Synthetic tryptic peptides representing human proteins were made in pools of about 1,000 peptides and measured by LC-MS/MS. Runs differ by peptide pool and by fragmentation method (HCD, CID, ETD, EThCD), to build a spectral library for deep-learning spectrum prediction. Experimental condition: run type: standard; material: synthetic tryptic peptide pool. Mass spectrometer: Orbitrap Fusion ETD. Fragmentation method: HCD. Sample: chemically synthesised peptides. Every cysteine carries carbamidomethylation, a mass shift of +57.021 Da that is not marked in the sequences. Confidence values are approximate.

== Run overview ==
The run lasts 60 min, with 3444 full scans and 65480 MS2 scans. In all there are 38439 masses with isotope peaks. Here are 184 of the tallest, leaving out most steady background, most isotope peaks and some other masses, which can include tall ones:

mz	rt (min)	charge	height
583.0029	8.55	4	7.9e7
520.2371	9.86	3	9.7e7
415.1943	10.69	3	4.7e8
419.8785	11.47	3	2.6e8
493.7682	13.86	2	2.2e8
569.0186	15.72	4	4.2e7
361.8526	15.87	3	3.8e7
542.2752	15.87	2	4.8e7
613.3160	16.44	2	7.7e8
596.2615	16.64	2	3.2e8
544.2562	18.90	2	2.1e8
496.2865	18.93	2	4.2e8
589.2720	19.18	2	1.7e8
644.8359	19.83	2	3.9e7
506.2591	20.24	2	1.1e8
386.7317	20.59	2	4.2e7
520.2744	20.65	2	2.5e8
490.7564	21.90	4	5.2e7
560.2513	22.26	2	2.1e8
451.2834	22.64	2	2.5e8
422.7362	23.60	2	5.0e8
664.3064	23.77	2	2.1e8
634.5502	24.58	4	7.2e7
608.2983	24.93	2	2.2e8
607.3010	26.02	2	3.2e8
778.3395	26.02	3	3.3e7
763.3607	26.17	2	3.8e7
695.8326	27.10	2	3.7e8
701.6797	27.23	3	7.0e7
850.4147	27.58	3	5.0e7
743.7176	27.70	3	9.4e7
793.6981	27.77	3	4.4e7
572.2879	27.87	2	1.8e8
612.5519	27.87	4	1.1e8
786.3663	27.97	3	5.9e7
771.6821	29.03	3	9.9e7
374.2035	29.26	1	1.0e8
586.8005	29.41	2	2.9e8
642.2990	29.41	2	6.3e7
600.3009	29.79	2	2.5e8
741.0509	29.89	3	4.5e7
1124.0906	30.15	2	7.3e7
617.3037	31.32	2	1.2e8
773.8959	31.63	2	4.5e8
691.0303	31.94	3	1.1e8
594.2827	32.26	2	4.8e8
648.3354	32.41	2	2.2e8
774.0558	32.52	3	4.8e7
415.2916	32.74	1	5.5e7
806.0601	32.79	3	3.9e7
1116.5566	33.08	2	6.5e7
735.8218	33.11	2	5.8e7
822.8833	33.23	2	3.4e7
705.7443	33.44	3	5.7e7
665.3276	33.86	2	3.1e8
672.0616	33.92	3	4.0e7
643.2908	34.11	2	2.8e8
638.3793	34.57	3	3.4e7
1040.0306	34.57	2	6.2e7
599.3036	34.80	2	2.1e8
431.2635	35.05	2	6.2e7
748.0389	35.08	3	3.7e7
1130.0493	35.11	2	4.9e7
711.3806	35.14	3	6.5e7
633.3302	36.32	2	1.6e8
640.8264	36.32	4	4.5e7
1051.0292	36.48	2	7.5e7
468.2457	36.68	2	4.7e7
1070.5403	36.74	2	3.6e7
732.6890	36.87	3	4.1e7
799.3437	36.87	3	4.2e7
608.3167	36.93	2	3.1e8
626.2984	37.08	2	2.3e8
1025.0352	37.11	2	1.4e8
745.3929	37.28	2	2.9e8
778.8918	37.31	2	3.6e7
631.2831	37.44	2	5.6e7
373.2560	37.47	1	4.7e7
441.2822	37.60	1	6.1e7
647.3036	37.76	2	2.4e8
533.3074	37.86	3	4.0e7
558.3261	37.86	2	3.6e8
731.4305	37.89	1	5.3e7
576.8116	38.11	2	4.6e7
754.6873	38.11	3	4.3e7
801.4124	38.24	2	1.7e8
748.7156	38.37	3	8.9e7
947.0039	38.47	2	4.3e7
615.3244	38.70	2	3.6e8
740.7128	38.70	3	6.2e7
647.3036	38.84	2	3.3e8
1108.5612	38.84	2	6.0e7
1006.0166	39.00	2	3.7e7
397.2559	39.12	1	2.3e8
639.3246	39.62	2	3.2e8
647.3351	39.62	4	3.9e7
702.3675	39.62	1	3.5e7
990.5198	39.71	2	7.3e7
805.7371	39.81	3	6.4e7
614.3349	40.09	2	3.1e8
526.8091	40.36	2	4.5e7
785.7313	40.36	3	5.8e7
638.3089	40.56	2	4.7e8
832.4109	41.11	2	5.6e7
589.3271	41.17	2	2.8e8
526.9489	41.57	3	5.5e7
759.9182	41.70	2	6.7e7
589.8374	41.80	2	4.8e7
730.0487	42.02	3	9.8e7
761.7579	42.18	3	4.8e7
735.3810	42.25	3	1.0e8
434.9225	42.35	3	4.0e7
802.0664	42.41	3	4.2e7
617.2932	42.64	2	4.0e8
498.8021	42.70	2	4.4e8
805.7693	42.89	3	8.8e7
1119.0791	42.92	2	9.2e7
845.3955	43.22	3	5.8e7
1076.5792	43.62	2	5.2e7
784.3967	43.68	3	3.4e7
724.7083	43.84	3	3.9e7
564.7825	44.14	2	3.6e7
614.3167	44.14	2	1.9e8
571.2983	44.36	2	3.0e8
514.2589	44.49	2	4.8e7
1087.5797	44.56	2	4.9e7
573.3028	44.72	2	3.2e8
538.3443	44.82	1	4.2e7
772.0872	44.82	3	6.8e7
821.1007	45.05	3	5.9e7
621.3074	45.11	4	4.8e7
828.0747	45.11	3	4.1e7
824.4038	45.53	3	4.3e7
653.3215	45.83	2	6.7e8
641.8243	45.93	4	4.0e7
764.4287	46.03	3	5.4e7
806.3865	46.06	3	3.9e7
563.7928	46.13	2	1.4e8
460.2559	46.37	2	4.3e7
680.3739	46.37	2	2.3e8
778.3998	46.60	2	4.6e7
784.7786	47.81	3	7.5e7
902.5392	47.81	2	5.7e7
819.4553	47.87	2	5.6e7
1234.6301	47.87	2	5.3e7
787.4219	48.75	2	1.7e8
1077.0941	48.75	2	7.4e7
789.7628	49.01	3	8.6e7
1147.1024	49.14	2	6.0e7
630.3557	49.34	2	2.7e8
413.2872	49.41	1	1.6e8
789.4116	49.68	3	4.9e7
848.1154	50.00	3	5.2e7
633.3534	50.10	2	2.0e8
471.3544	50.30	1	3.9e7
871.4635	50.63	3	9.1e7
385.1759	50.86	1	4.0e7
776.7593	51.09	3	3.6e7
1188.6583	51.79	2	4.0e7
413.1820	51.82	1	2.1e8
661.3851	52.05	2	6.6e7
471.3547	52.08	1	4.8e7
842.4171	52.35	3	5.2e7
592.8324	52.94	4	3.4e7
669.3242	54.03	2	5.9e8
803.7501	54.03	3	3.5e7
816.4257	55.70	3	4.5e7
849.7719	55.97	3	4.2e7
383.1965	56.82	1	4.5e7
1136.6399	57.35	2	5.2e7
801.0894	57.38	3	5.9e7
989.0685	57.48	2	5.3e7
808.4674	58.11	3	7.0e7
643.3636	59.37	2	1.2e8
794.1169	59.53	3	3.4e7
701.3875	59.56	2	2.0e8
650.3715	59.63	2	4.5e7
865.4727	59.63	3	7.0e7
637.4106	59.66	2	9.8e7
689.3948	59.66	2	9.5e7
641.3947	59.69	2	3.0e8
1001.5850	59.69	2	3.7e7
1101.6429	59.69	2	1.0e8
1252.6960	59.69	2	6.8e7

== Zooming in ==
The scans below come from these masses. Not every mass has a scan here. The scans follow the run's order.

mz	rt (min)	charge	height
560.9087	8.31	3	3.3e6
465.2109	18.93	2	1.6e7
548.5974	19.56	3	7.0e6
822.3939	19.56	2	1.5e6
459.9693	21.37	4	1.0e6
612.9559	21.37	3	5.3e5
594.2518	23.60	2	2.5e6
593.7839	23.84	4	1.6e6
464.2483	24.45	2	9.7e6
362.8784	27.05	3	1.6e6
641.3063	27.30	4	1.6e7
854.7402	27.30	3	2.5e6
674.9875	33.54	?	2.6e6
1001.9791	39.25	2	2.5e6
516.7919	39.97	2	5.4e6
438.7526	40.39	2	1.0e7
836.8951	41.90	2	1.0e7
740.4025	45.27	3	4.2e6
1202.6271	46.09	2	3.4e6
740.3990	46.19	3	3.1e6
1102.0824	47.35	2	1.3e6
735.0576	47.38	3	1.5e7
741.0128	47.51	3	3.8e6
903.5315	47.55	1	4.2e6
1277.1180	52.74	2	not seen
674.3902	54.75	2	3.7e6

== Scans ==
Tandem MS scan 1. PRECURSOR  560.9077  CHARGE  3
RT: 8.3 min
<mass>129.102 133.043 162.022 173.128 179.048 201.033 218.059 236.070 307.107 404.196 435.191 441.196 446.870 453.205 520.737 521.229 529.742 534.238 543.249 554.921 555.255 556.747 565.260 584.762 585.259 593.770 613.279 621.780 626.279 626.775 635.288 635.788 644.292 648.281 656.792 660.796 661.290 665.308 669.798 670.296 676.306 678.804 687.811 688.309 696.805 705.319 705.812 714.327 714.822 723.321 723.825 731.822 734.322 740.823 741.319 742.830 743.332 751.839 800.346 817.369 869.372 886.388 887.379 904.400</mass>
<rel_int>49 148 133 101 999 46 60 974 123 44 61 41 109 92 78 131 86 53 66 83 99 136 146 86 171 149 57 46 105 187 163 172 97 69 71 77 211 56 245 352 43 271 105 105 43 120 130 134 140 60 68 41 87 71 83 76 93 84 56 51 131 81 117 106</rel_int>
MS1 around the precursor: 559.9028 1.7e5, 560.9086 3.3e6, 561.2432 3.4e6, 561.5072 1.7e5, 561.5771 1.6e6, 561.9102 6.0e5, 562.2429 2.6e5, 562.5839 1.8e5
Top hit: QASQHHGASPGAGTSAGC [very strong, 99%]
What each peak is:
imm C(cam)	133.04
y1+	179.05
y2-H2O+	218.06
y2+	236.07
y3+	307.11
b11-H2O++	520.74
b11-NH3++	521.23
b11++	529.74
b5-H2O+	534.24
b12-NH3++	556.75
b12++	565.26
b13-H2O++	584.76
b13-NH3++	585.26
b13++	593.77
b14-H2O++	635.29
b14-H2O++ 13C	635.79
b14++	644.29
b15-H2O++	678.80
b15++	687.81
b15++ 13C	688.31
b16-H2O++	714.33
b16-NH3++	714.82
y16++	741.32
b17-H2O++	742.83
b17-NH3++	743.33
b17++	751.84
b8-NH3+	800.35
b8+	817.37
b9-H2O+	886.39
b9-NH3+	887.38
b9+	904.40

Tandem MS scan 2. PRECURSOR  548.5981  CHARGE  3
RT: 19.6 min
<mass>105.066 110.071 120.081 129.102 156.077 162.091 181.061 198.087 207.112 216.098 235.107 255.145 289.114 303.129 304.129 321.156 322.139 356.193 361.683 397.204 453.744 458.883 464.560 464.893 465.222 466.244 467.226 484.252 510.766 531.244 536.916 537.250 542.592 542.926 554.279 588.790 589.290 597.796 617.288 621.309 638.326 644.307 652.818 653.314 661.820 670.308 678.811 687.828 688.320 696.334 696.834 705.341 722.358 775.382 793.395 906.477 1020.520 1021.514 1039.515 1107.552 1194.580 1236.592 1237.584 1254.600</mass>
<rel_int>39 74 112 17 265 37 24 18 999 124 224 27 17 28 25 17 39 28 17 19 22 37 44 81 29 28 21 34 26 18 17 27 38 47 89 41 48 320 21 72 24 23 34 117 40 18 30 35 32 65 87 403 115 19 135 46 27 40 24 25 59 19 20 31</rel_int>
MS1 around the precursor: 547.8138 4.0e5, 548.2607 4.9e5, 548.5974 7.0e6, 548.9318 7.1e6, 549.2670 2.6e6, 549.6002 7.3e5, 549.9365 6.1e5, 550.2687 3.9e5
Top hit: SFSQSSNLATHQTVH [very strong, 99%]
What each peak is:
imm H	110.07
imm F	120.08
y1+	156.08
int. SQ-H2O	198.09
a2+	207.11
int. SQ	216.10
b2+	235.11
y2+	255.15
int. SSN	289.11
int. SQS	303.13
b3-H2O+	304.13
b3+	322.14
y3+	356.19
y6++	361.68
y7++	397.20
y8++	453.74
y4-H2O+	466.24
y4-NH3+	467.23
y4+	484.25
y9++	510.77
parent-H2O+++	542.59
parent-NH3+++	542.93
y10++	554.28
y11-H2O++	588.79
y11-H2O++ 13C	589.29
y11++	597.80
y5+	621.31
y12-H2O++	652.82
y12-NH3++	653.31
y12++	661.82
y13-H2O++	696.33
y13-NH3++	696.83
y13++	705.34
y6+	722.36
y7-H2O+	775.38
y7+	793.40
y8+	906.48
y9+	1020.52
y10+	1107.55
y11+	1194.58

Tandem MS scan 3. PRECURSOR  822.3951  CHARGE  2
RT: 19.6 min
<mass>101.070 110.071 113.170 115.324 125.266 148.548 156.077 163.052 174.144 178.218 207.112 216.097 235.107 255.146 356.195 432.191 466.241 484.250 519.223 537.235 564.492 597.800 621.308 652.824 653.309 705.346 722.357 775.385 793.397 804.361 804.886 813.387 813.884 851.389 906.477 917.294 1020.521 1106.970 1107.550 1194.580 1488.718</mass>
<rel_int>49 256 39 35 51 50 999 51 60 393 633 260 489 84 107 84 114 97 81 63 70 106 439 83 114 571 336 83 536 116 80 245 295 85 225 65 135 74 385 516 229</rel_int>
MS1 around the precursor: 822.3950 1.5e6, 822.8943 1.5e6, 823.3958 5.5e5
Same neutral mass as scan 2, in a different charge state and at about the same time. Shared peaks include that scan's y6+, y7+, y8+, y9+, y10+, y11+, y11++ and y13++.
Top hit: SFSQSSNLATHQTVH [very strong, 99%]
What each peak is:
imm Q	101.07
imm H	110.07
y1+	156.08
a2+	207.11
int. SQ	216.10
b2+	235.11
y2+	255.15
y3+	356.20
b4-H2O+	432.19
y4-H2O+	466.24
y4+	484.25
b5-H2O+	519.22
b5+	537.24
y11++	597.80
y5+	621.31
y12-H2O++	652.82
y12-NH3++	653.31
y13++	705.35
y6+	722.36
y7-H2O+	775.39
y7+	793.40
parent-H2O++	813.39
parent-NH3++	813.88
b8+	851.39
y8+	906.48
y9+	1020.52
y10+	1107.55
y11+	1194.58
b14+	1488.72

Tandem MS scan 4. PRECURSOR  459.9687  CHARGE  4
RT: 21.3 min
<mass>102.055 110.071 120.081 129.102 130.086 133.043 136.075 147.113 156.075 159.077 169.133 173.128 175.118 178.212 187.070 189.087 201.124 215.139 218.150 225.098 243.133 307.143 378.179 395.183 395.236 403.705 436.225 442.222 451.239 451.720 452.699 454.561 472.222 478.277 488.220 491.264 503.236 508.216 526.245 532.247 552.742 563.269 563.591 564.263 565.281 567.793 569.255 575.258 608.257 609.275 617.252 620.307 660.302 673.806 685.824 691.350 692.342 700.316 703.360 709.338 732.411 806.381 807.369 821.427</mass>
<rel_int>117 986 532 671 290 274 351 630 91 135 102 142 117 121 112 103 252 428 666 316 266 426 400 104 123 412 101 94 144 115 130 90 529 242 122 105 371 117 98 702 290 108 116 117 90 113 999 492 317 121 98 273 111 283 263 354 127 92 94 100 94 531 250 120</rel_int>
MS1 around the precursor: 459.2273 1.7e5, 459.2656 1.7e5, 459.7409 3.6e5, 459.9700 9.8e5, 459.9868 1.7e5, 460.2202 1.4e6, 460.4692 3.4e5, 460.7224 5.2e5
Top hit: LESHENALHDAEIACK [very strong, 99%]
What each peak is:
imm E	102.06
imm H	110.07
y1-H2O+	129.10
y1-NH3+	130.09
imm C(cam)	133.04
y1+	147.11
int. DA-CO	159.08
int. DA	187.07
a2+	215.14
int. SH	225.10
b2+	243.13
y2+	307.14
y3+	378.18
y7-NH3++	395.18
int. NALH	436.23
y8++	472.22
y4+	491.26
y13+++	503.24
y14+++	532.25
y15+++	575.26
b11++	609.28
y5+	620.31
b12++	673.81
y12++	685.82
y6+	691.35
y6+ 13C	692.34
y7+	806.38

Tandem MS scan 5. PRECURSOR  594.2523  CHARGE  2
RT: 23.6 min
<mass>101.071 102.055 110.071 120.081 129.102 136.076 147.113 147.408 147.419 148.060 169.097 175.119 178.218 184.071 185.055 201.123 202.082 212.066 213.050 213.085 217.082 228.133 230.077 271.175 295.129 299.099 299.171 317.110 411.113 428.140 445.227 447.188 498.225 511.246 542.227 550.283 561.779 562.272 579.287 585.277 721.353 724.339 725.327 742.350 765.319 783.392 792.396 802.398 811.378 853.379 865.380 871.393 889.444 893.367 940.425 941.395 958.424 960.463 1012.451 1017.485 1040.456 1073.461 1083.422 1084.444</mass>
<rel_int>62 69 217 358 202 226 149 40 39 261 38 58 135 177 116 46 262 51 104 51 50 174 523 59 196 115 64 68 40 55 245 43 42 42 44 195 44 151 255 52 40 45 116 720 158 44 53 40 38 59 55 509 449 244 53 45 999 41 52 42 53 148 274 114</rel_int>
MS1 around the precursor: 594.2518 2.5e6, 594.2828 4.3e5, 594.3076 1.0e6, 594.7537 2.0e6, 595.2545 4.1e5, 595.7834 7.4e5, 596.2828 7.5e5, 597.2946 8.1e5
Top hit: NDSEYRQFE [very strong, 99%]
What each peak is:
imm Q	101.07
imm E	102.06
imm F	120.08
imm Y	136.08
y1+	148.06
a2+	202.08
b2-H2O+	212.07
b2-NH3+	213.05
int. SE	217.08
b2+	230.08
y2+	295.13
b3-H2O+	299.10
b3+	317.11
b4-H2O+	428.14
b7++	447.19
y4+	579.29
y5-H2O+	724.34
y5-NH3+	725.33
y5+	742.35
b6+	765.32
y6-H2O+	853.38
a7+	865.38
y6+	871.39
b7+	893.37
y7-H2O+	940.43
y7-NH3+	941.40
y7+	958.42
a8+	1012.45
b8+	1040.46
y8+	1073.46

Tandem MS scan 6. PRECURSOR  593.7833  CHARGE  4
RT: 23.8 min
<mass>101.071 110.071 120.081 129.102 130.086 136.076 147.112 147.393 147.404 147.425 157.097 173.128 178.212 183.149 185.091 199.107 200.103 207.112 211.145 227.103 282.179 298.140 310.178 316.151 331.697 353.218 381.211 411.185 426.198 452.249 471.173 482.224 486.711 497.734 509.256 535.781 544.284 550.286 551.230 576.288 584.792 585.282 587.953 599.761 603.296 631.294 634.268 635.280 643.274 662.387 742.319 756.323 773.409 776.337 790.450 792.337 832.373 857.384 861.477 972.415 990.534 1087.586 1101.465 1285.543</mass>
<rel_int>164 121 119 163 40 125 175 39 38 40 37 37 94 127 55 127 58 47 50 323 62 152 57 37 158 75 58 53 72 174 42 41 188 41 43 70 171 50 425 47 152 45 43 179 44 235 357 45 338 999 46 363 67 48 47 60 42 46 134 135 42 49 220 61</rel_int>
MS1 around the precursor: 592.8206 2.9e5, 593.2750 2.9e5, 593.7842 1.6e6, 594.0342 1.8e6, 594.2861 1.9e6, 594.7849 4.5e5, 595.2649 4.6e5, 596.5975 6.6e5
Top hit: SRHYSPEDEPSPEAQPIAAYK [very strong, 99%]
What each peak is:
imm Q	101.07
imm H	110.07
y1-H2O+	129.10
y1-NH3+	130.09
imm Y	136.08
y1+	147.11
int. SP-CO	157.10
int. PI-CO	183.15
int. SP	185.09
int. PE-CO	199.11
int. AQ	200.10
int. PI	211.15
int. PE	227.10
int. PIA	282.18
int. PEA	298.14
y2+	310.18
b5++	316.15
y6++	331.70
int. PIAA	353.22
int. EPSP	411.19
int. PEAQ	426.20
y4+	452.25
int. PEDE	471.17
int. PSPEA	482.22
b8++	486.71
y10-NH3++	535.78
b9++	551.23
b10++	599.76
a5+	603.30
b5+	631.29
b11-H2O++	634.27
b11++	643.27
y6+	662.39
b13++	756.32
y7-NH3+	773.41
y7+	790.45
b7+	857.38
y8+	861.48
b8+	972.42
y9+	990.53
y10+	1087.59
b9+	1101.47
b11+	1285.54

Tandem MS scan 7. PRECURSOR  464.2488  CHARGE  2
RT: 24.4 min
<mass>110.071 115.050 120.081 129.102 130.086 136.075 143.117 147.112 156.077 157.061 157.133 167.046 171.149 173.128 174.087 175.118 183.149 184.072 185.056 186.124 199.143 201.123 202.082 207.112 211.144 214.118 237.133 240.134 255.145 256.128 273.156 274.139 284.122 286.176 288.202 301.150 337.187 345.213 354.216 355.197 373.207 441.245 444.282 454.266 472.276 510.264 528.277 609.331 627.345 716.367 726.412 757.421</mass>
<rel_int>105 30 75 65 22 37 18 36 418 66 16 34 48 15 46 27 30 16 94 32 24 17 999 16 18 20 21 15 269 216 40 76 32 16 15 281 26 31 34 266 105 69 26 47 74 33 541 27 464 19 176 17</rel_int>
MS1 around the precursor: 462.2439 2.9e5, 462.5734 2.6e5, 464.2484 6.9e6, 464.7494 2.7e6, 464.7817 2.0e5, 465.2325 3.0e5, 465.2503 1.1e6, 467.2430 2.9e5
Top hit: SNVVSSVVH [very strong, 99%]
What each peak is:
imm H	110.07
y1+	156.08
int. VV-CO	171.15
a2+	174.09
b2-H2O+	184.07
b2-NH3+	185.06
int. NV-CO	186.12
int. VV	199.14
b2+	202.08
int. NV	214.12
y2-H2O+	237.13
y2+	255.15
int. VSS-H2O	256.13
a3+	273.16
int. VSS	274.14
b3-NH3+	284.12
int. VVS	286.18
b3+	301.15
y3+	354.22
int. VVSS	373.21
y4+	441.25
y5-H2O+	510.26
y5+	528.28
y6-H2O+	609.33
y6+	627.35
y7+	726.41

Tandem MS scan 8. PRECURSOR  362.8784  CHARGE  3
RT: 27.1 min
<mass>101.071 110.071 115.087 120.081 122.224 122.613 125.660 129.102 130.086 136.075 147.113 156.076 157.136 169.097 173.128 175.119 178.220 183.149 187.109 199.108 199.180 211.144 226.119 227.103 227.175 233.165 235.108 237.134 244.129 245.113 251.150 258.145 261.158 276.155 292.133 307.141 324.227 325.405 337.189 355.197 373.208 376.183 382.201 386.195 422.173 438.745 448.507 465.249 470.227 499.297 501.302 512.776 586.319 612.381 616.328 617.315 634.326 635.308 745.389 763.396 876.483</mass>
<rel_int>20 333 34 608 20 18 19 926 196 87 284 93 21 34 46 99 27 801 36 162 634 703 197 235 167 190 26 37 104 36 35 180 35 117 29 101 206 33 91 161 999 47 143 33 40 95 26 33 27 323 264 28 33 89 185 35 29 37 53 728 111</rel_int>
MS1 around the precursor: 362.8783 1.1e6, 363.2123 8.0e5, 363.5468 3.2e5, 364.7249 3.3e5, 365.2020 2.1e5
Top hit: LPLPWRPHA [moderate, 65%] / other [very weak, 35%]
What each peak is:
imm H	110.07
a2+	183.15
b2+	211.14
b3+	324.23
y6++	382.20
y7++	438.75
y6+	763.40
y7+	876.48

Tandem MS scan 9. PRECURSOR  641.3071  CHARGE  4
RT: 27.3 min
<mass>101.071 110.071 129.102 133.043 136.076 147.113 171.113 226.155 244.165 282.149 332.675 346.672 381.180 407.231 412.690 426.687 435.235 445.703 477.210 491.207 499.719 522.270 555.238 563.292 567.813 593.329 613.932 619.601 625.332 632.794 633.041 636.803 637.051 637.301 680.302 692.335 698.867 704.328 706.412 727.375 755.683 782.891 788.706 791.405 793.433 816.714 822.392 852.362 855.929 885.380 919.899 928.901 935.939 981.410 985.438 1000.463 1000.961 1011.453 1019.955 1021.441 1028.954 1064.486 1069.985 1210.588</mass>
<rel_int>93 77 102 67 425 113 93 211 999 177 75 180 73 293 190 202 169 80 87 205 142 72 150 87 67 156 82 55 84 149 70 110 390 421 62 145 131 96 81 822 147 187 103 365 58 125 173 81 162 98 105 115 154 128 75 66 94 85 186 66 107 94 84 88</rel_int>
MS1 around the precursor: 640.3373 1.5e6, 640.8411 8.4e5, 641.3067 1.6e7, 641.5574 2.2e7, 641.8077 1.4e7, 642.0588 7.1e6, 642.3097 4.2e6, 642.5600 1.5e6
Top hit: PTVHQECEQGFDRNASLSVYPK [very strong, 99%]
What each peak is:
imm Q	101.07
imm H	110.07
y1-H2O+	129.10
imm C(cam)	133.04
imm Y	136.08
y1+	147.11
a2+	171.11
y2-H2O+	226.16
y2+	244.17
b5++	282.15
b6++	346.67
y3+	407.23
b7++	426.69
b4+	435.24
b8++	491.21
b9++	555.24
b5+	563.29
y10++	567.81
y5+	593.33
b16+++	619.60
y11++	625.33
parent-H2O++++	636.80
parent-NH3++++	637.05
parent-NH3++++ 13C	637.30
b6+	692.34
y12++	698.87
y6+	706.41
y13++	727.38
y19+++	755.68
y14-NH3++	782.89
y20+++	788.71
y14++	791.41
y21+++	822.39
b7+	852.36
y15++	855.93
b15++	885.38
b16-H2O++	919.90
b16++	928.90
y16++	935.94
b8+	981.41
b17++	985.44
y17++	1000.46
y17++ 13C	1000.96
b18-H2O++	1019.96
b18++	1028.95
y18++	1064.49
b19-NH3++	1069.99

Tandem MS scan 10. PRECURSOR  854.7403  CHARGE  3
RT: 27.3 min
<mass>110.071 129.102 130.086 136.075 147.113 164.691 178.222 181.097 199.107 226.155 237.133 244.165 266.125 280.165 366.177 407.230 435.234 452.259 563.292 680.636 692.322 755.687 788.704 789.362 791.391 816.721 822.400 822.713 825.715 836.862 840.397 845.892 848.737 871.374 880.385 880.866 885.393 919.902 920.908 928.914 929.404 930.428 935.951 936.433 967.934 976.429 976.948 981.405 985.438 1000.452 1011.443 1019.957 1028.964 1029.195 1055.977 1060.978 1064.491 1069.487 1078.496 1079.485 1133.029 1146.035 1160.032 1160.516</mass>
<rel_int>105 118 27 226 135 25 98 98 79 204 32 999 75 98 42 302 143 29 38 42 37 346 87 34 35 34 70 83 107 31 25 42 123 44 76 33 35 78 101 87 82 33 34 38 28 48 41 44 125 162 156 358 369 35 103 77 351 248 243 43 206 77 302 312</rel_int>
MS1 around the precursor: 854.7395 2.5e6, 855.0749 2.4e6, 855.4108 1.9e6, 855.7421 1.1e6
The same neutral mass as scan 9, at another charge and at about the same time. Shared peaks include scan 9's y2+, y3+, y14++, y16++, y17++, y18++, y19+++ and y20+++.
Top hit: PTVHQECEQGFDRNASLSVYPK [very strong, 99%]
What each peak is:
imm H	110.07
y1-H2O+	129.10
y1-NH3+	130.09
imm Y	136.08
y1+	147.11
b2-H2O+	181.10
b2+	199.11
y2-H2O+	226.16
int. VH	237.13
y2+	244.17
int. HQ	266.13
b3-H2O+	280.17
y3+	407.23
b4+	435.23
b5+	563.29
b6+	692.32
y19+++	755.69
y20+++	788.70
y14++	791.39
parent-H2O+++	848.74
b15++	885.39
b16-H2O++	919.90
b16++	928.91
b16++ 13C	929.40
y16++	935.95
b17-H2O++	976.43
b17-NH3++	976.95
b8+	981.41
b17++	985.44
y17++	1000.45
b18-H2O++	1019.96
b18++	1028.96
y18-NH3++	1055.98
y18++	1064.49
b19-H2O++	1069.49
b19++	1078.50
y19++	1133.03
b20++	1160.03
b20++ 13C	1160.52

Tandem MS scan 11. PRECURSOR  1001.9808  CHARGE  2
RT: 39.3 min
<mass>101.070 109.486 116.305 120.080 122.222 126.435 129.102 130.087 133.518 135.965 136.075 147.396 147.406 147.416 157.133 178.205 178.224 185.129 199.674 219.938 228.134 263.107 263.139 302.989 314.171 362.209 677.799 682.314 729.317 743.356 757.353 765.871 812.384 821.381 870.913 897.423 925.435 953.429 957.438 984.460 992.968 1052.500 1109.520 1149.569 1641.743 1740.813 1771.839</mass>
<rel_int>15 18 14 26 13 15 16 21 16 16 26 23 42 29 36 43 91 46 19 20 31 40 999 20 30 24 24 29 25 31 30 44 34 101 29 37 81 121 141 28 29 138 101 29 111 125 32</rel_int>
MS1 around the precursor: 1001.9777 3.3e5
Top hit: LAEGGSTEAHVGPGSYQVPF [strong, 90%]
What each peak is:
imm Q	101.07
imm F	120.08
imm Y	136.08
a2+	157.13
b2+	185.13
int. QV	228.13
y2+	263.14
b3+	314.17
y3+	362.21
b16++	757.35
b17-H2O++	812.38
b17++	821.38
b18++	870.91
a10+	925.44
b10+	953.43
parent-H2O++	992.97
b11+	1052.50
b12+	1109.52
b17+	1641.74
b18+	1740.81

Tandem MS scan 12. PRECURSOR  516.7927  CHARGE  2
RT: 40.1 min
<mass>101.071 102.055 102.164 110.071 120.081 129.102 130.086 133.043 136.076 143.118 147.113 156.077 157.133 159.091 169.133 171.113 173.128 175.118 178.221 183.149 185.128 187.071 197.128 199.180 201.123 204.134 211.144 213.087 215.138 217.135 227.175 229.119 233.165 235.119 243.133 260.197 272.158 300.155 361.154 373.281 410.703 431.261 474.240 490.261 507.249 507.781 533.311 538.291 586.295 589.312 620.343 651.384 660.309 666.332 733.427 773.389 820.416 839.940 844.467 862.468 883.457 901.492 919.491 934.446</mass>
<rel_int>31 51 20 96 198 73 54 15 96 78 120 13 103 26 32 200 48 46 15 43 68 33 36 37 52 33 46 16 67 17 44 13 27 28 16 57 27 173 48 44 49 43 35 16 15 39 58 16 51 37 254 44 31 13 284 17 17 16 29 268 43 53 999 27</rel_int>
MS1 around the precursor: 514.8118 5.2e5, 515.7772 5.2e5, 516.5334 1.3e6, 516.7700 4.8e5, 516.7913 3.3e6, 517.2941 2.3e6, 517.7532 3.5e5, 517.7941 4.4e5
Top hit: IGELSCLLK [very strong, 99%]
What each peak is:
imm E	102.06
y1-H2O+	129.10
y1-NH3+	130.09
imm C(cam)	133.04
a2+	143.12
y1+	147.11
b2+	171.11
int. LS-CO	173.13
int. GE	187.07
int. LL-CO	199.18
int. LS	201.12
int. EL-CO	215.14
int. LL	227.18
int. EL	243.13
y2+	260.20
a3+	272.16
b3+	300.16
int. LSC	361.15
y3+	373.28
int. LSCL	474.24
parent-H2O++	507.78
y4+	533.31
y5+	620.34
y6+	733.43
b7+	773.39
y7+	862.47
y8+	919.49

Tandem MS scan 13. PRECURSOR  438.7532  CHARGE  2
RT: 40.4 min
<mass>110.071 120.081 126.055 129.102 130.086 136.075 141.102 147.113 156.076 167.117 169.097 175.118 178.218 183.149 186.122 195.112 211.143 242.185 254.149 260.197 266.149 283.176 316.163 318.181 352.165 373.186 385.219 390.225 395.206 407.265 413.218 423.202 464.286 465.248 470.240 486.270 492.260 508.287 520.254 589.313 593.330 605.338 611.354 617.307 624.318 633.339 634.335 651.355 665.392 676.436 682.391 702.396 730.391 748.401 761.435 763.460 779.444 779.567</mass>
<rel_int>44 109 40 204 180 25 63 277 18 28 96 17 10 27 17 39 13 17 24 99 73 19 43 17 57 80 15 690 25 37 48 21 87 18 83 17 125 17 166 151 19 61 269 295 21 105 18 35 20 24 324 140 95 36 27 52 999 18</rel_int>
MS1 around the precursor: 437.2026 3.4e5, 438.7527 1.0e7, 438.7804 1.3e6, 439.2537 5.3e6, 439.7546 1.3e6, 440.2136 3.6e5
Top hit: PPAFGFLK [very strong, 99%]
What each peak is:
imm F	120.08
y1-H2O+	129.10
y1-NH3+	130.09
int. PA-CO	141.10
y1+	147.11
a2+	167.12
int. PA	169.10
b2+	195.11
y2-H2O+	242.19
y2+	260.20
b3+	266.15
int. PAF	316.16
int. GFL	318.18
int. FGF	352.17
int. PAFG	373.19
a4+	385.22
y7++	390.23
b4-H2O+	395.21
y3+	407.27
b4+	413.22
int. AFGF	423.20
y4+	464.29
int. FGFL	465.25
b5+	470.24
int. PAFGF	520.25
a6+	589.31
y5+	611.35
b6+	617.31
int. PAFGFL	633.34
int. PAFGFL 13C	634.34
y6+	682.39
a7+	702.40
b7+	730.39
y7+	779.44

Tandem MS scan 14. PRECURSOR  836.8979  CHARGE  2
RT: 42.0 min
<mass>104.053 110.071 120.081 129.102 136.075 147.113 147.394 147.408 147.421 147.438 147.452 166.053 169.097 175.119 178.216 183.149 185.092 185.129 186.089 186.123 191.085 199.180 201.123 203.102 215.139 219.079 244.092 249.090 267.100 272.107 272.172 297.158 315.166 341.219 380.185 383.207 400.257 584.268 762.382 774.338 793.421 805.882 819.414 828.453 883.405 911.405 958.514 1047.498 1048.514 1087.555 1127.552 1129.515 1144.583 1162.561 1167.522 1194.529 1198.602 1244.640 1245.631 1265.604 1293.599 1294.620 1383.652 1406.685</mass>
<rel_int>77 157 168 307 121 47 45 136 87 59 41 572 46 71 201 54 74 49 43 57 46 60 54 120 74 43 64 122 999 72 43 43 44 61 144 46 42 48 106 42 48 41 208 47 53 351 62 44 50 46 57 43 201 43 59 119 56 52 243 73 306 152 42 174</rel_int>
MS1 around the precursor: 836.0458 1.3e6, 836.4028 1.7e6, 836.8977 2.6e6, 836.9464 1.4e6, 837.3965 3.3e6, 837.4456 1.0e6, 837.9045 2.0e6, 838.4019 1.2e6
Top hit: MSAGQALDHPWVITM[Oxidation] [very strong, 99%]
What each peak is:
imm M	104.05
imm H	110.07
y1+	166.05
int. AL	185.13
int. GQ	186.09
a2+	191.09
y2-CH4SO+	203.10
int. IT	215.14
b2+	219.08
y2-H2O+	249.09
y2+	267.10
b3-H2O+	272.11
y3+	380.19
int. PWV	383.21
y6+	762.38
b8+	774.34
a9+	883.41
b9+	911.41
y9+	1127.55
b11+	1194.53
a12+	1265.60
b12+	1293.60
b12+ 13C	1294.62
b13+	1406.69

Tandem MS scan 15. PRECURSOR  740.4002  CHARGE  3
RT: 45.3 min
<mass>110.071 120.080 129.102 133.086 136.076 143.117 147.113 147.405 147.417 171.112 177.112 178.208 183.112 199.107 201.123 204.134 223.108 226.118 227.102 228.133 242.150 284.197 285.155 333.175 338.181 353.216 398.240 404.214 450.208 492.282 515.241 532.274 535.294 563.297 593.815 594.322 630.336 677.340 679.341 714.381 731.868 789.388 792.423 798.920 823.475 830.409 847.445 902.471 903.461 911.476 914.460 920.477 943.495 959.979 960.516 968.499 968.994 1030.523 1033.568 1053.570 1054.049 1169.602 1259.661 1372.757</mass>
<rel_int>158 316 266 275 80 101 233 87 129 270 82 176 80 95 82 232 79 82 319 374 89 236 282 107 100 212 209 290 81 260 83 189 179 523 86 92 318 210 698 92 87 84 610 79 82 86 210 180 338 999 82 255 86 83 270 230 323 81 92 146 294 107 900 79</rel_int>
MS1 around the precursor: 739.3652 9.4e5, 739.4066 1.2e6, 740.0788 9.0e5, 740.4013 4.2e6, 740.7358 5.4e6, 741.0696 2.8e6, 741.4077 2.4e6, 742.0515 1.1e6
Top hit: LGLNPQSHLPELQLFQAEGK [very strong, 99%]
What each peak is:
imm H	110.07
imm F	120.08
y1-H2O+	129.10
a2+	143.12
y1+	147.11
b2+	171.11
int. PE-CO	199.11
y2+	204.13
int. PQ	226.12
int. PE	227.10
int. LN	228.13
int. LQ	242.15
b3+	284.20
int. GLN	285.16
y3+	333.18
int. SHL	338.18
b4+	398.24
y4+	404.21
int. PQSH	450.21
y5-NH3+	515.24
y5+	532.27
int. PQSHL	563.30
b11++	593.82
b11++ 13C	594.32
y11++	630.34
y6+	679.34
b13++	714.38
y7+	792.42
y14++	798.92
b8-NH3+	830.41
b8+	847.45
y8-H2O+	902.47
y8-NH3+	903.46
y16++	911.48
y8+	920.48
b9-NH3+	943.50
y17-NH3++	959.98
b9+	960.52
y17++	968.50
y17++ 13C	968.99
y9+	1033.57
b11-NH3+	1169.60
y11+	1259.66
y12+	1372.76

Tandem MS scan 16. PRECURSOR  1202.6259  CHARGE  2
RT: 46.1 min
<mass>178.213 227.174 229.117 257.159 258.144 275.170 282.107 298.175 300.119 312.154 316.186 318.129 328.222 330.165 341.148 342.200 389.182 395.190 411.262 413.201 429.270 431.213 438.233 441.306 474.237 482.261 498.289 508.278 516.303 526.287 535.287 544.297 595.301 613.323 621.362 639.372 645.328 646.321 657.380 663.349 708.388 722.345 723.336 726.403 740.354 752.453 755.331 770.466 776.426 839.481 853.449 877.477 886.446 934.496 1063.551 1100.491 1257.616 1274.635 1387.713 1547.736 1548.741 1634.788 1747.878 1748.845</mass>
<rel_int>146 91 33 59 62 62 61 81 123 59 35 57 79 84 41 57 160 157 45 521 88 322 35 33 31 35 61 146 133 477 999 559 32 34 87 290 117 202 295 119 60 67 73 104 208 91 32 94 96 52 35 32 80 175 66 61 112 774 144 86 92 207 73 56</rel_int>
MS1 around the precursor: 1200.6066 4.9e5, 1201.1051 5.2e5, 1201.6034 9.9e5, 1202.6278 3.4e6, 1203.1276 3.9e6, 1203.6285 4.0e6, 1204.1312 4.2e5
Top hit: IDTTIIISCLPNEGTLQPYQK [very strong, 99%]
What each peak is:
int. II	227.17
b2+	229.12
y2-H2O+	257.16
y2-NH3+	258.14
y2+	275.17
int. TTI-H2O	298.18
int. DTT-H2O	300.12
b3-H2O+	312.15
int. TTI	316.19
int. DTT	318.13
int. TII	328.22
b3+	330.17
int. PNE	341.15
int. QPY	389.18
b4-H2O+	413.20
int. TTII	429.27
b4+	431.21
y3+	438.23
int. TIII	441.31
int. IISC	474.24
a5+	516.30
b5-H2O+	526.29
y4+	535.29
b5+	544.30
b6-H2O+	639.37
y5-NH3+	646.32
b6+	657.38
y5+	663.35
b7-H2O+	752.45
b7+	770.47
y6+	776.43
b8-H2O+	839.48
y7+	877.48
y8+	934.50
y9+	1063.55
y11-NH3+	1257.62
y11+	1274.64
y12+	1387.71
y13+	1547.74
y13+ 13C	1548.74
y14+	1634.79
y15+	1747.88

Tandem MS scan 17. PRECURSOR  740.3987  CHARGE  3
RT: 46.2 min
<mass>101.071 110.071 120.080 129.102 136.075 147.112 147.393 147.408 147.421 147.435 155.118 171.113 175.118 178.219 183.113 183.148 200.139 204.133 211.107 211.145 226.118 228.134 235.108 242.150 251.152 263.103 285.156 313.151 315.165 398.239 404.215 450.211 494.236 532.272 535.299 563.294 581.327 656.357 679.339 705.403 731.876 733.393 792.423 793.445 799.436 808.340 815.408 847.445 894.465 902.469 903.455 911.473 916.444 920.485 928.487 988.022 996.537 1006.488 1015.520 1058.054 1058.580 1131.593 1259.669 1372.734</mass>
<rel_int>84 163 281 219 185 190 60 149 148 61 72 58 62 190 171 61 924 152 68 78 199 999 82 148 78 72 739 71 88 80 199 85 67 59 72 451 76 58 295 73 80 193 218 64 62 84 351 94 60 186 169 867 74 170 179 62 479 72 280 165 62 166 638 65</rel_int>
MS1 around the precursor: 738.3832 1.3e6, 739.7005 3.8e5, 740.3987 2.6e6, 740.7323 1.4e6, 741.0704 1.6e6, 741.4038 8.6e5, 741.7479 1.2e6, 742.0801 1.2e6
The same precursor as scan 15. Recurring here: that scan's y4+, y5+, y6+, y7+, y8+, y11+, y12+ and y16++.
Top hit: LGLNPQSHLPELQLFQAEGK [very strong, 98%]
What each peak is:
imm Q	101.07
imm H	110.07
imm F	120.08
y1-H2O+	129.10
y1+	147.11
b2+	171.11
y2+	204.13
int. GLN	285.16
int. PQS	313.15
y3-H2O+	315.17
b4+	398.24
y4+	404.22
int. PQSH	450.21
y5+	532.27
int. PQSHL	563.29
int. PELQL	581.33
y6+	679.34
y7+	792.42
b8+	847.45
y8-H2O+	902.47
y8-NH3+	903.46
y16++	911.47
y8+	920.49
y11+	1259.67
y12+	1372.73

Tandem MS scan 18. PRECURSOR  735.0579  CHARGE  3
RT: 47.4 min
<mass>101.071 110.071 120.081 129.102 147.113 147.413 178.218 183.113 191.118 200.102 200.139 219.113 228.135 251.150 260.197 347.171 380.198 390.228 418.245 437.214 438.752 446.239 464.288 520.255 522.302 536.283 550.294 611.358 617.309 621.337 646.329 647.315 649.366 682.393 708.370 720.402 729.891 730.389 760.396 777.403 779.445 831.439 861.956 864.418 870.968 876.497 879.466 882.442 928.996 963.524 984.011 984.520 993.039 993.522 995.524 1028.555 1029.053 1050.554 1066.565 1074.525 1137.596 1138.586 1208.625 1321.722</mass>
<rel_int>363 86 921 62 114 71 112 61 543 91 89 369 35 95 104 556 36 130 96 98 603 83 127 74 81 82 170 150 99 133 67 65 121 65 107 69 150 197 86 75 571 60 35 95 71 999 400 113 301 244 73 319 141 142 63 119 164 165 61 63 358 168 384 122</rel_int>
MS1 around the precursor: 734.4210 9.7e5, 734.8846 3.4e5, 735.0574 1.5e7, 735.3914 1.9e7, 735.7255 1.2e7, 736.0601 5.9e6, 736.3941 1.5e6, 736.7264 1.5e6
Against scan 13, this peptide measures about 1326.66 Da heavier. Recurring here: scan 13's y1+, y2+, y4+, y5+, y6+, y7+ and y7++.
Top hit: FAQVGLEHLASSSPPAFGFLK [very strong, 99%]
What each peak is:
imm Q	101.07
imm H	110.07
imm F	120.08
y1-H2O+	129.10
y1+	147.11
a2+	191.12
int. AQ	200.10
int. QV-CO	200.14
b2+	219.11
int. QV	228.14
int. HL	251.15
y2+	260.20
b3+	347.17
int. LEH	380.20
y7++	390.23
a4+	418.25
int. GLEH	437.21
y8++	438.75
b4+	446.24
y4+	464.29
int. PAFGF	520.26
y5+	611.36
int. PPAFGF	617.31
y6+	682.39
y14++	729.89
y14++ 13C	730.39
y7+	779.45
y8+	876.50
y17++	879.47
b8+	882.44
y18++	929.00
y9+	963.52
y19-H2O++	984.01
y19-NH3++	984.52
y19++	993.04
b9+	995.52
y20++	1028.56
y20++ 13C	1029.05
y10+	1050.55
b10+	1066.57
y11+	1137.60
y11+ 13C	1138.59
y12+	1208.63
y13+	1321.72

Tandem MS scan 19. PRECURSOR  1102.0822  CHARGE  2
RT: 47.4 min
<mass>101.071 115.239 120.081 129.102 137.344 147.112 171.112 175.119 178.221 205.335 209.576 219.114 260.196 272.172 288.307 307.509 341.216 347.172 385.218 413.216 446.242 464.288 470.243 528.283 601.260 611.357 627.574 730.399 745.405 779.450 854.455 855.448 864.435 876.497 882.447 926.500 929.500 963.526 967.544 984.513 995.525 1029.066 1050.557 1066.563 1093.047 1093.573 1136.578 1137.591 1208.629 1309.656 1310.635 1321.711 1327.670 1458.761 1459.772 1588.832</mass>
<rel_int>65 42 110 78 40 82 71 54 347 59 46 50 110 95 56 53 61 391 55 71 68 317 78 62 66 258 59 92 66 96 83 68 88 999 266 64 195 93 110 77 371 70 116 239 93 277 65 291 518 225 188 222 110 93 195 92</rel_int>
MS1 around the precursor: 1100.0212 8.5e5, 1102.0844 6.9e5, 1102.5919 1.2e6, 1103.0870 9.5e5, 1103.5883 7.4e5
Same neutral mass as scan 18, at another charge and at about the same time. The peaks in common include scan 18's y5+, y7+, y8+, y9+, y10+, y11+, y12+ and y13+.
Top hit: FAQVGLEHLASSSPPAFGFLK [very strong, 99%]
What each peak is:
imm Q	101.07
imm F	120.08
y1-H2O+	129.10
y1+	147.11
int. GL	171.11
b2+	219.11
y2+	260.20
b3+	347.17
int. PPAF	413.22
b4+	446.24
y4+	464.29
int. PPAFG	470.24
y5+	611.36
y7+	779.45
a8+	854.46
a8+ 13C	855.45
b8-H2O+	864.44
y8+	876.50
b8+	882.45
y9+	963.53
a9+	967.54
y19-NH3++	984.51
b9+	995.53
y10+	1050.56
b10+	1066.56
parent-NH3++	1093.57
b11-NH3+	1136.58
y11+	1137.59
y12+	1208.63
b13-H2O+	1309.66
b13-NH3+	1310.64
y13+	1321.71
b13+	1327.67
y14+	1458.76

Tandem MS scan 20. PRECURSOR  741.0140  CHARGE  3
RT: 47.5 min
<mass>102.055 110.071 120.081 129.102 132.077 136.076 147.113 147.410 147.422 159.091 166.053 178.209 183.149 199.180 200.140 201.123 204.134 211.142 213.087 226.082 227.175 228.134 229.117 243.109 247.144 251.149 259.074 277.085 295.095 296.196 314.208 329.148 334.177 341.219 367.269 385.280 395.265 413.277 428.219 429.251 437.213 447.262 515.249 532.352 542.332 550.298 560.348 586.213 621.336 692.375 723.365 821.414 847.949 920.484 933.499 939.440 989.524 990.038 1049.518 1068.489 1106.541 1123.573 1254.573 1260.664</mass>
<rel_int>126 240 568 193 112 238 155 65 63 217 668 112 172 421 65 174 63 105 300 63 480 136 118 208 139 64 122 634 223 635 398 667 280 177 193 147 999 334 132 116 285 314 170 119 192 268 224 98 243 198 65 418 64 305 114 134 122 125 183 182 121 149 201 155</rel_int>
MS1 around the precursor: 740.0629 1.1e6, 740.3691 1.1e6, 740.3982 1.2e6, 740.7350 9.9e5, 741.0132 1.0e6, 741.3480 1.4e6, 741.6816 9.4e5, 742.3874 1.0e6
Top hit: DLAHLAAEVEGKCLQSGFEM[Oxidation] [very strong, 99%]
What each peak is:
imm E	102.06
imm H	110.07
imm F	120.08
y1+	166.05
a2+	201.12
b2+	229.12
y2-H2O+	277.09
y2+	295.10
b4+	437.21
b5+	550.30
y5+	586.21
b6+	621.34
b7+	692.38
b8+	821.41
b9+	920.48
b10+	1049.52
b11+	1106.54

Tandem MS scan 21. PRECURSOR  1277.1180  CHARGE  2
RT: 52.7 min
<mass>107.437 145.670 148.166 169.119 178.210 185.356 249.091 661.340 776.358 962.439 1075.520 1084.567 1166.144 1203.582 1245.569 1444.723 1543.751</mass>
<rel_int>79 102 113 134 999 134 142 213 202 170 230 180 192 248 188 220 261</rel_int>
Top hit: TM[Oxidation]YLEDQIVQLQLWDTAGQER [strong, 90%]
What each peak is:
b2+	249.09
y7+	776.36
y8+	962.44
y9+	1075.52
y10+	1203.58
y12+	1444.72

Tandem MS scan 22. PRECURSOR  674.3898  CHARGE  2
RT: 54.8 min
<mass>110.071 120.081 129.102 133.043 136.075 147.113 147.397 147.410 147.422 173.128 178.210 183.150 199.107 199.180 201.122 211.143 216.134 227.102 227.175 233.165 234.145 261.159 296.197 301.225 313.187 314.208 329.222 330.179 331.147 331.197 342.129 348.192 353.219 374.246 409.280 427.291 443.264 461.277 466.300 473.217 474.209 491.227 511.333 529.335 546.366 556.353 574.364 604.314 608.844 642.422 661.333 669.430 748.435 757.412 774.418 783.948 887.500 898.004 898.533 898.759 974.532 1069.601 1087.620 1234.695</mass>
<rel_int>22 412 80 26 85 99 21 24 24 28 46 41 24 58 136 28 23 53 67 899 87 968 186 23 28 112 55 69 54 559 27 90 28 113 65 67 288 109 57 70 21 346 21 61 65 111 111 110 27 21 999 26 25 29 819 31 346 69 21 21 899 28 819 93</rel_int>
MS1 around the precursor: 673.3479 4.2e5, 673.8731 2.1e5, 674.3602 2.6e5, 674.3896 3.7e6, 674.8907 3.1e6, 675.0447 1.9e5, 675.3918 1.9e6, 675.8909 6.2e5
Top hit: LFLSLLGLCPSK [very strong, 99%]
What each peak is:
imm F	120.08
y1-H2O+	129.10
imm C(cam)	133.04
y1+	147.11
int. LS-CO	173.13
int. LL-CO	199.18
int. LS	201.12
y2-H2O+	216.13
int. LL	227.18
a2+	233.17
y2+	234.15
b2+	261.16
int. LSL-H2O	296.20
y3-H2O+	313.19
int. LSL	314.21
int. FLS-H2O	330.18
int. GLC	331.15
y3+	331.20
int. FLS	348.19
b3+	374.25
int. LSLL	427.29
b4-H2O+	443.26
b4+	461.28
y4-H2O+	473.22
y4+	491.23
a5+	546.37
b5-H2O+	556.35
b5+	574.36
y5+	604.31
y11-H2O++	608.84
y6+	661.33
b6-H2O+	669.43
y7+	774.42
y8+	887.50
y9+	974.53
y10-H2O+	1069.60
y10+	1087.62
y11+	1234.70

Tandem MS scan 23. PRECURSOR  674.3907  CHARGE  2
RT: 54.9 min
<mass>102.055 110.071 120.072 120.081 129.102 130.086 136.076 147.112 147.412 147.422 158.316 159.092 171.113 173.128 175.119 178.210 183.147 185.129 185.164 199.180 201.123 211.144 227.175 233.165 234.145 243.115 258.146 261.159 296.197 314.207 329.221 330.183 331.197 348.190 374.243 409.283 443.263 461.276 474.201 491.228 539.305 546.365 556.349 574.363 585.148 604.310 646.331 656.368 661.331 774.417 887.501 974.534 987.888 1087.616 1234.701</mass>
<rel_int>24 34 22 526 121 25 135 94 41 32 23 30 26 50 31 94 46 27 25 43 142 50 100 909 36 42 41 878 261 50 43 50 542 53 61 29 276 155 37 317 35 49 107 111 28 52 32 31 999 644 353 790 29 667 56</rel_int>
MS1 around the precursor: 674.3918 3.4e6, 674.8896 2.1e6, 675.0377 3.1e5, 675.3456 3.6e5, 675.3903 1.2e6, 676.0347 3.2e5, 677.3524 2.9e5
Same precursor as scan 22 and at about the same time. Recurring here: scan 22's y3+, y4+, y5+, y6+, y7+, y8+, y9+ and y10+.
Top hit: LFLSLLGLCPSK [very strong, 99%]
What each peak is:
imm F	120.08
y1-H2O+	129.10
y1-NH3+	130.09
y1+	147.11
int. LG	171.11
int. LS-CO	173.13
int. LL-CO	199.18
int. LS	201.12
int. LL	227.18
a2+	233.17
y2+	234.15
b2+	261.16
int. LSL-H2O	296.20
int. LSL	314.21
int. FLS-H2O	330.18
y3+	331.20
int. FLS	348.19
b3+	374.24
b4-H2O+	443.26
b4+	461.28
y4-NH3+	474.20
y4+	491.23
a5+	546.37
b5-H2O+	556.35
b5+	574.36
y5+	604.31
y6+	661.33
y7+	774.42
y8+	887.50
y9+	974.53
y10+	1087.62

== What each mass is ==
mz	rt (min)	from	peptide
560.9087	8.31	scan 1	QASQHHGASPGAGTSAGC
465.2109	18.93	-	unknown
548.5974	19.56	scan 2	SFSQSSNLATHQTVH
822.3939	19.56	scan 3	SFSQSSNLATHQTVH
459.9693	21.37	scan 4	LESHENALHDAEIACK
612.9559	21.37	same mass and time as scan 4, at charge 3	LESHENALHDAEIACK
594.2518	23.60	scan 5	NDSEYRQFE
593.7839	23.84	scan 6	SRHYSPEDEPSPEAQPIAAYK
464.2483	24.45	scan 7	SNVVSSVVH
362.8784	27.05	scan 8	LPLPWRPHA (uncertain)
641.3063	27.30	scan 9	PTVHQECEQGFDRNASLSVYPK
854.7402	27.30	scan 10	PTVHQECEQGFDRNASLSVYPK
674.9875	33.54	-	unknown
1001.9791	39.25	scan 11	LAEGGSTEAHVGPGSYQVPF
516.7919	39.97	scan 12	IGELSCLLK
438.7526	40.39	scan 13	PPAFGFLK
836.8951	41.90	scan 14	MSAGQALDHPWVITM[Oxidation]
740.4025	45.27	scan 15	LGLNPQSHLPELQLFQAEGK
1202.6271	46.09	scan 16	IDTTIIISCLPNEGTLQPYQK
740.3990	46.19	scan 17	LGLNPQSHLPELQLFQAEGK
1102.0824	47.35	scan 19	FAQVGLEHLASSSPPAFGFLK
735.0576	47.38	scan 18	FAQVGLEHLASSSPPAFGFLK
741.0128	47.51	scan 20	DLAHLAAEVEGKCLQSGFEM[Oxidation]
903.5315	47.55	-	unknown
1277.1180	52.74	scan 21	TM[Oxidation]YLEDQIVQLQLWDTAGQER
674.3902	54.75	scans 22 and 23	LFLSLLGLCPSK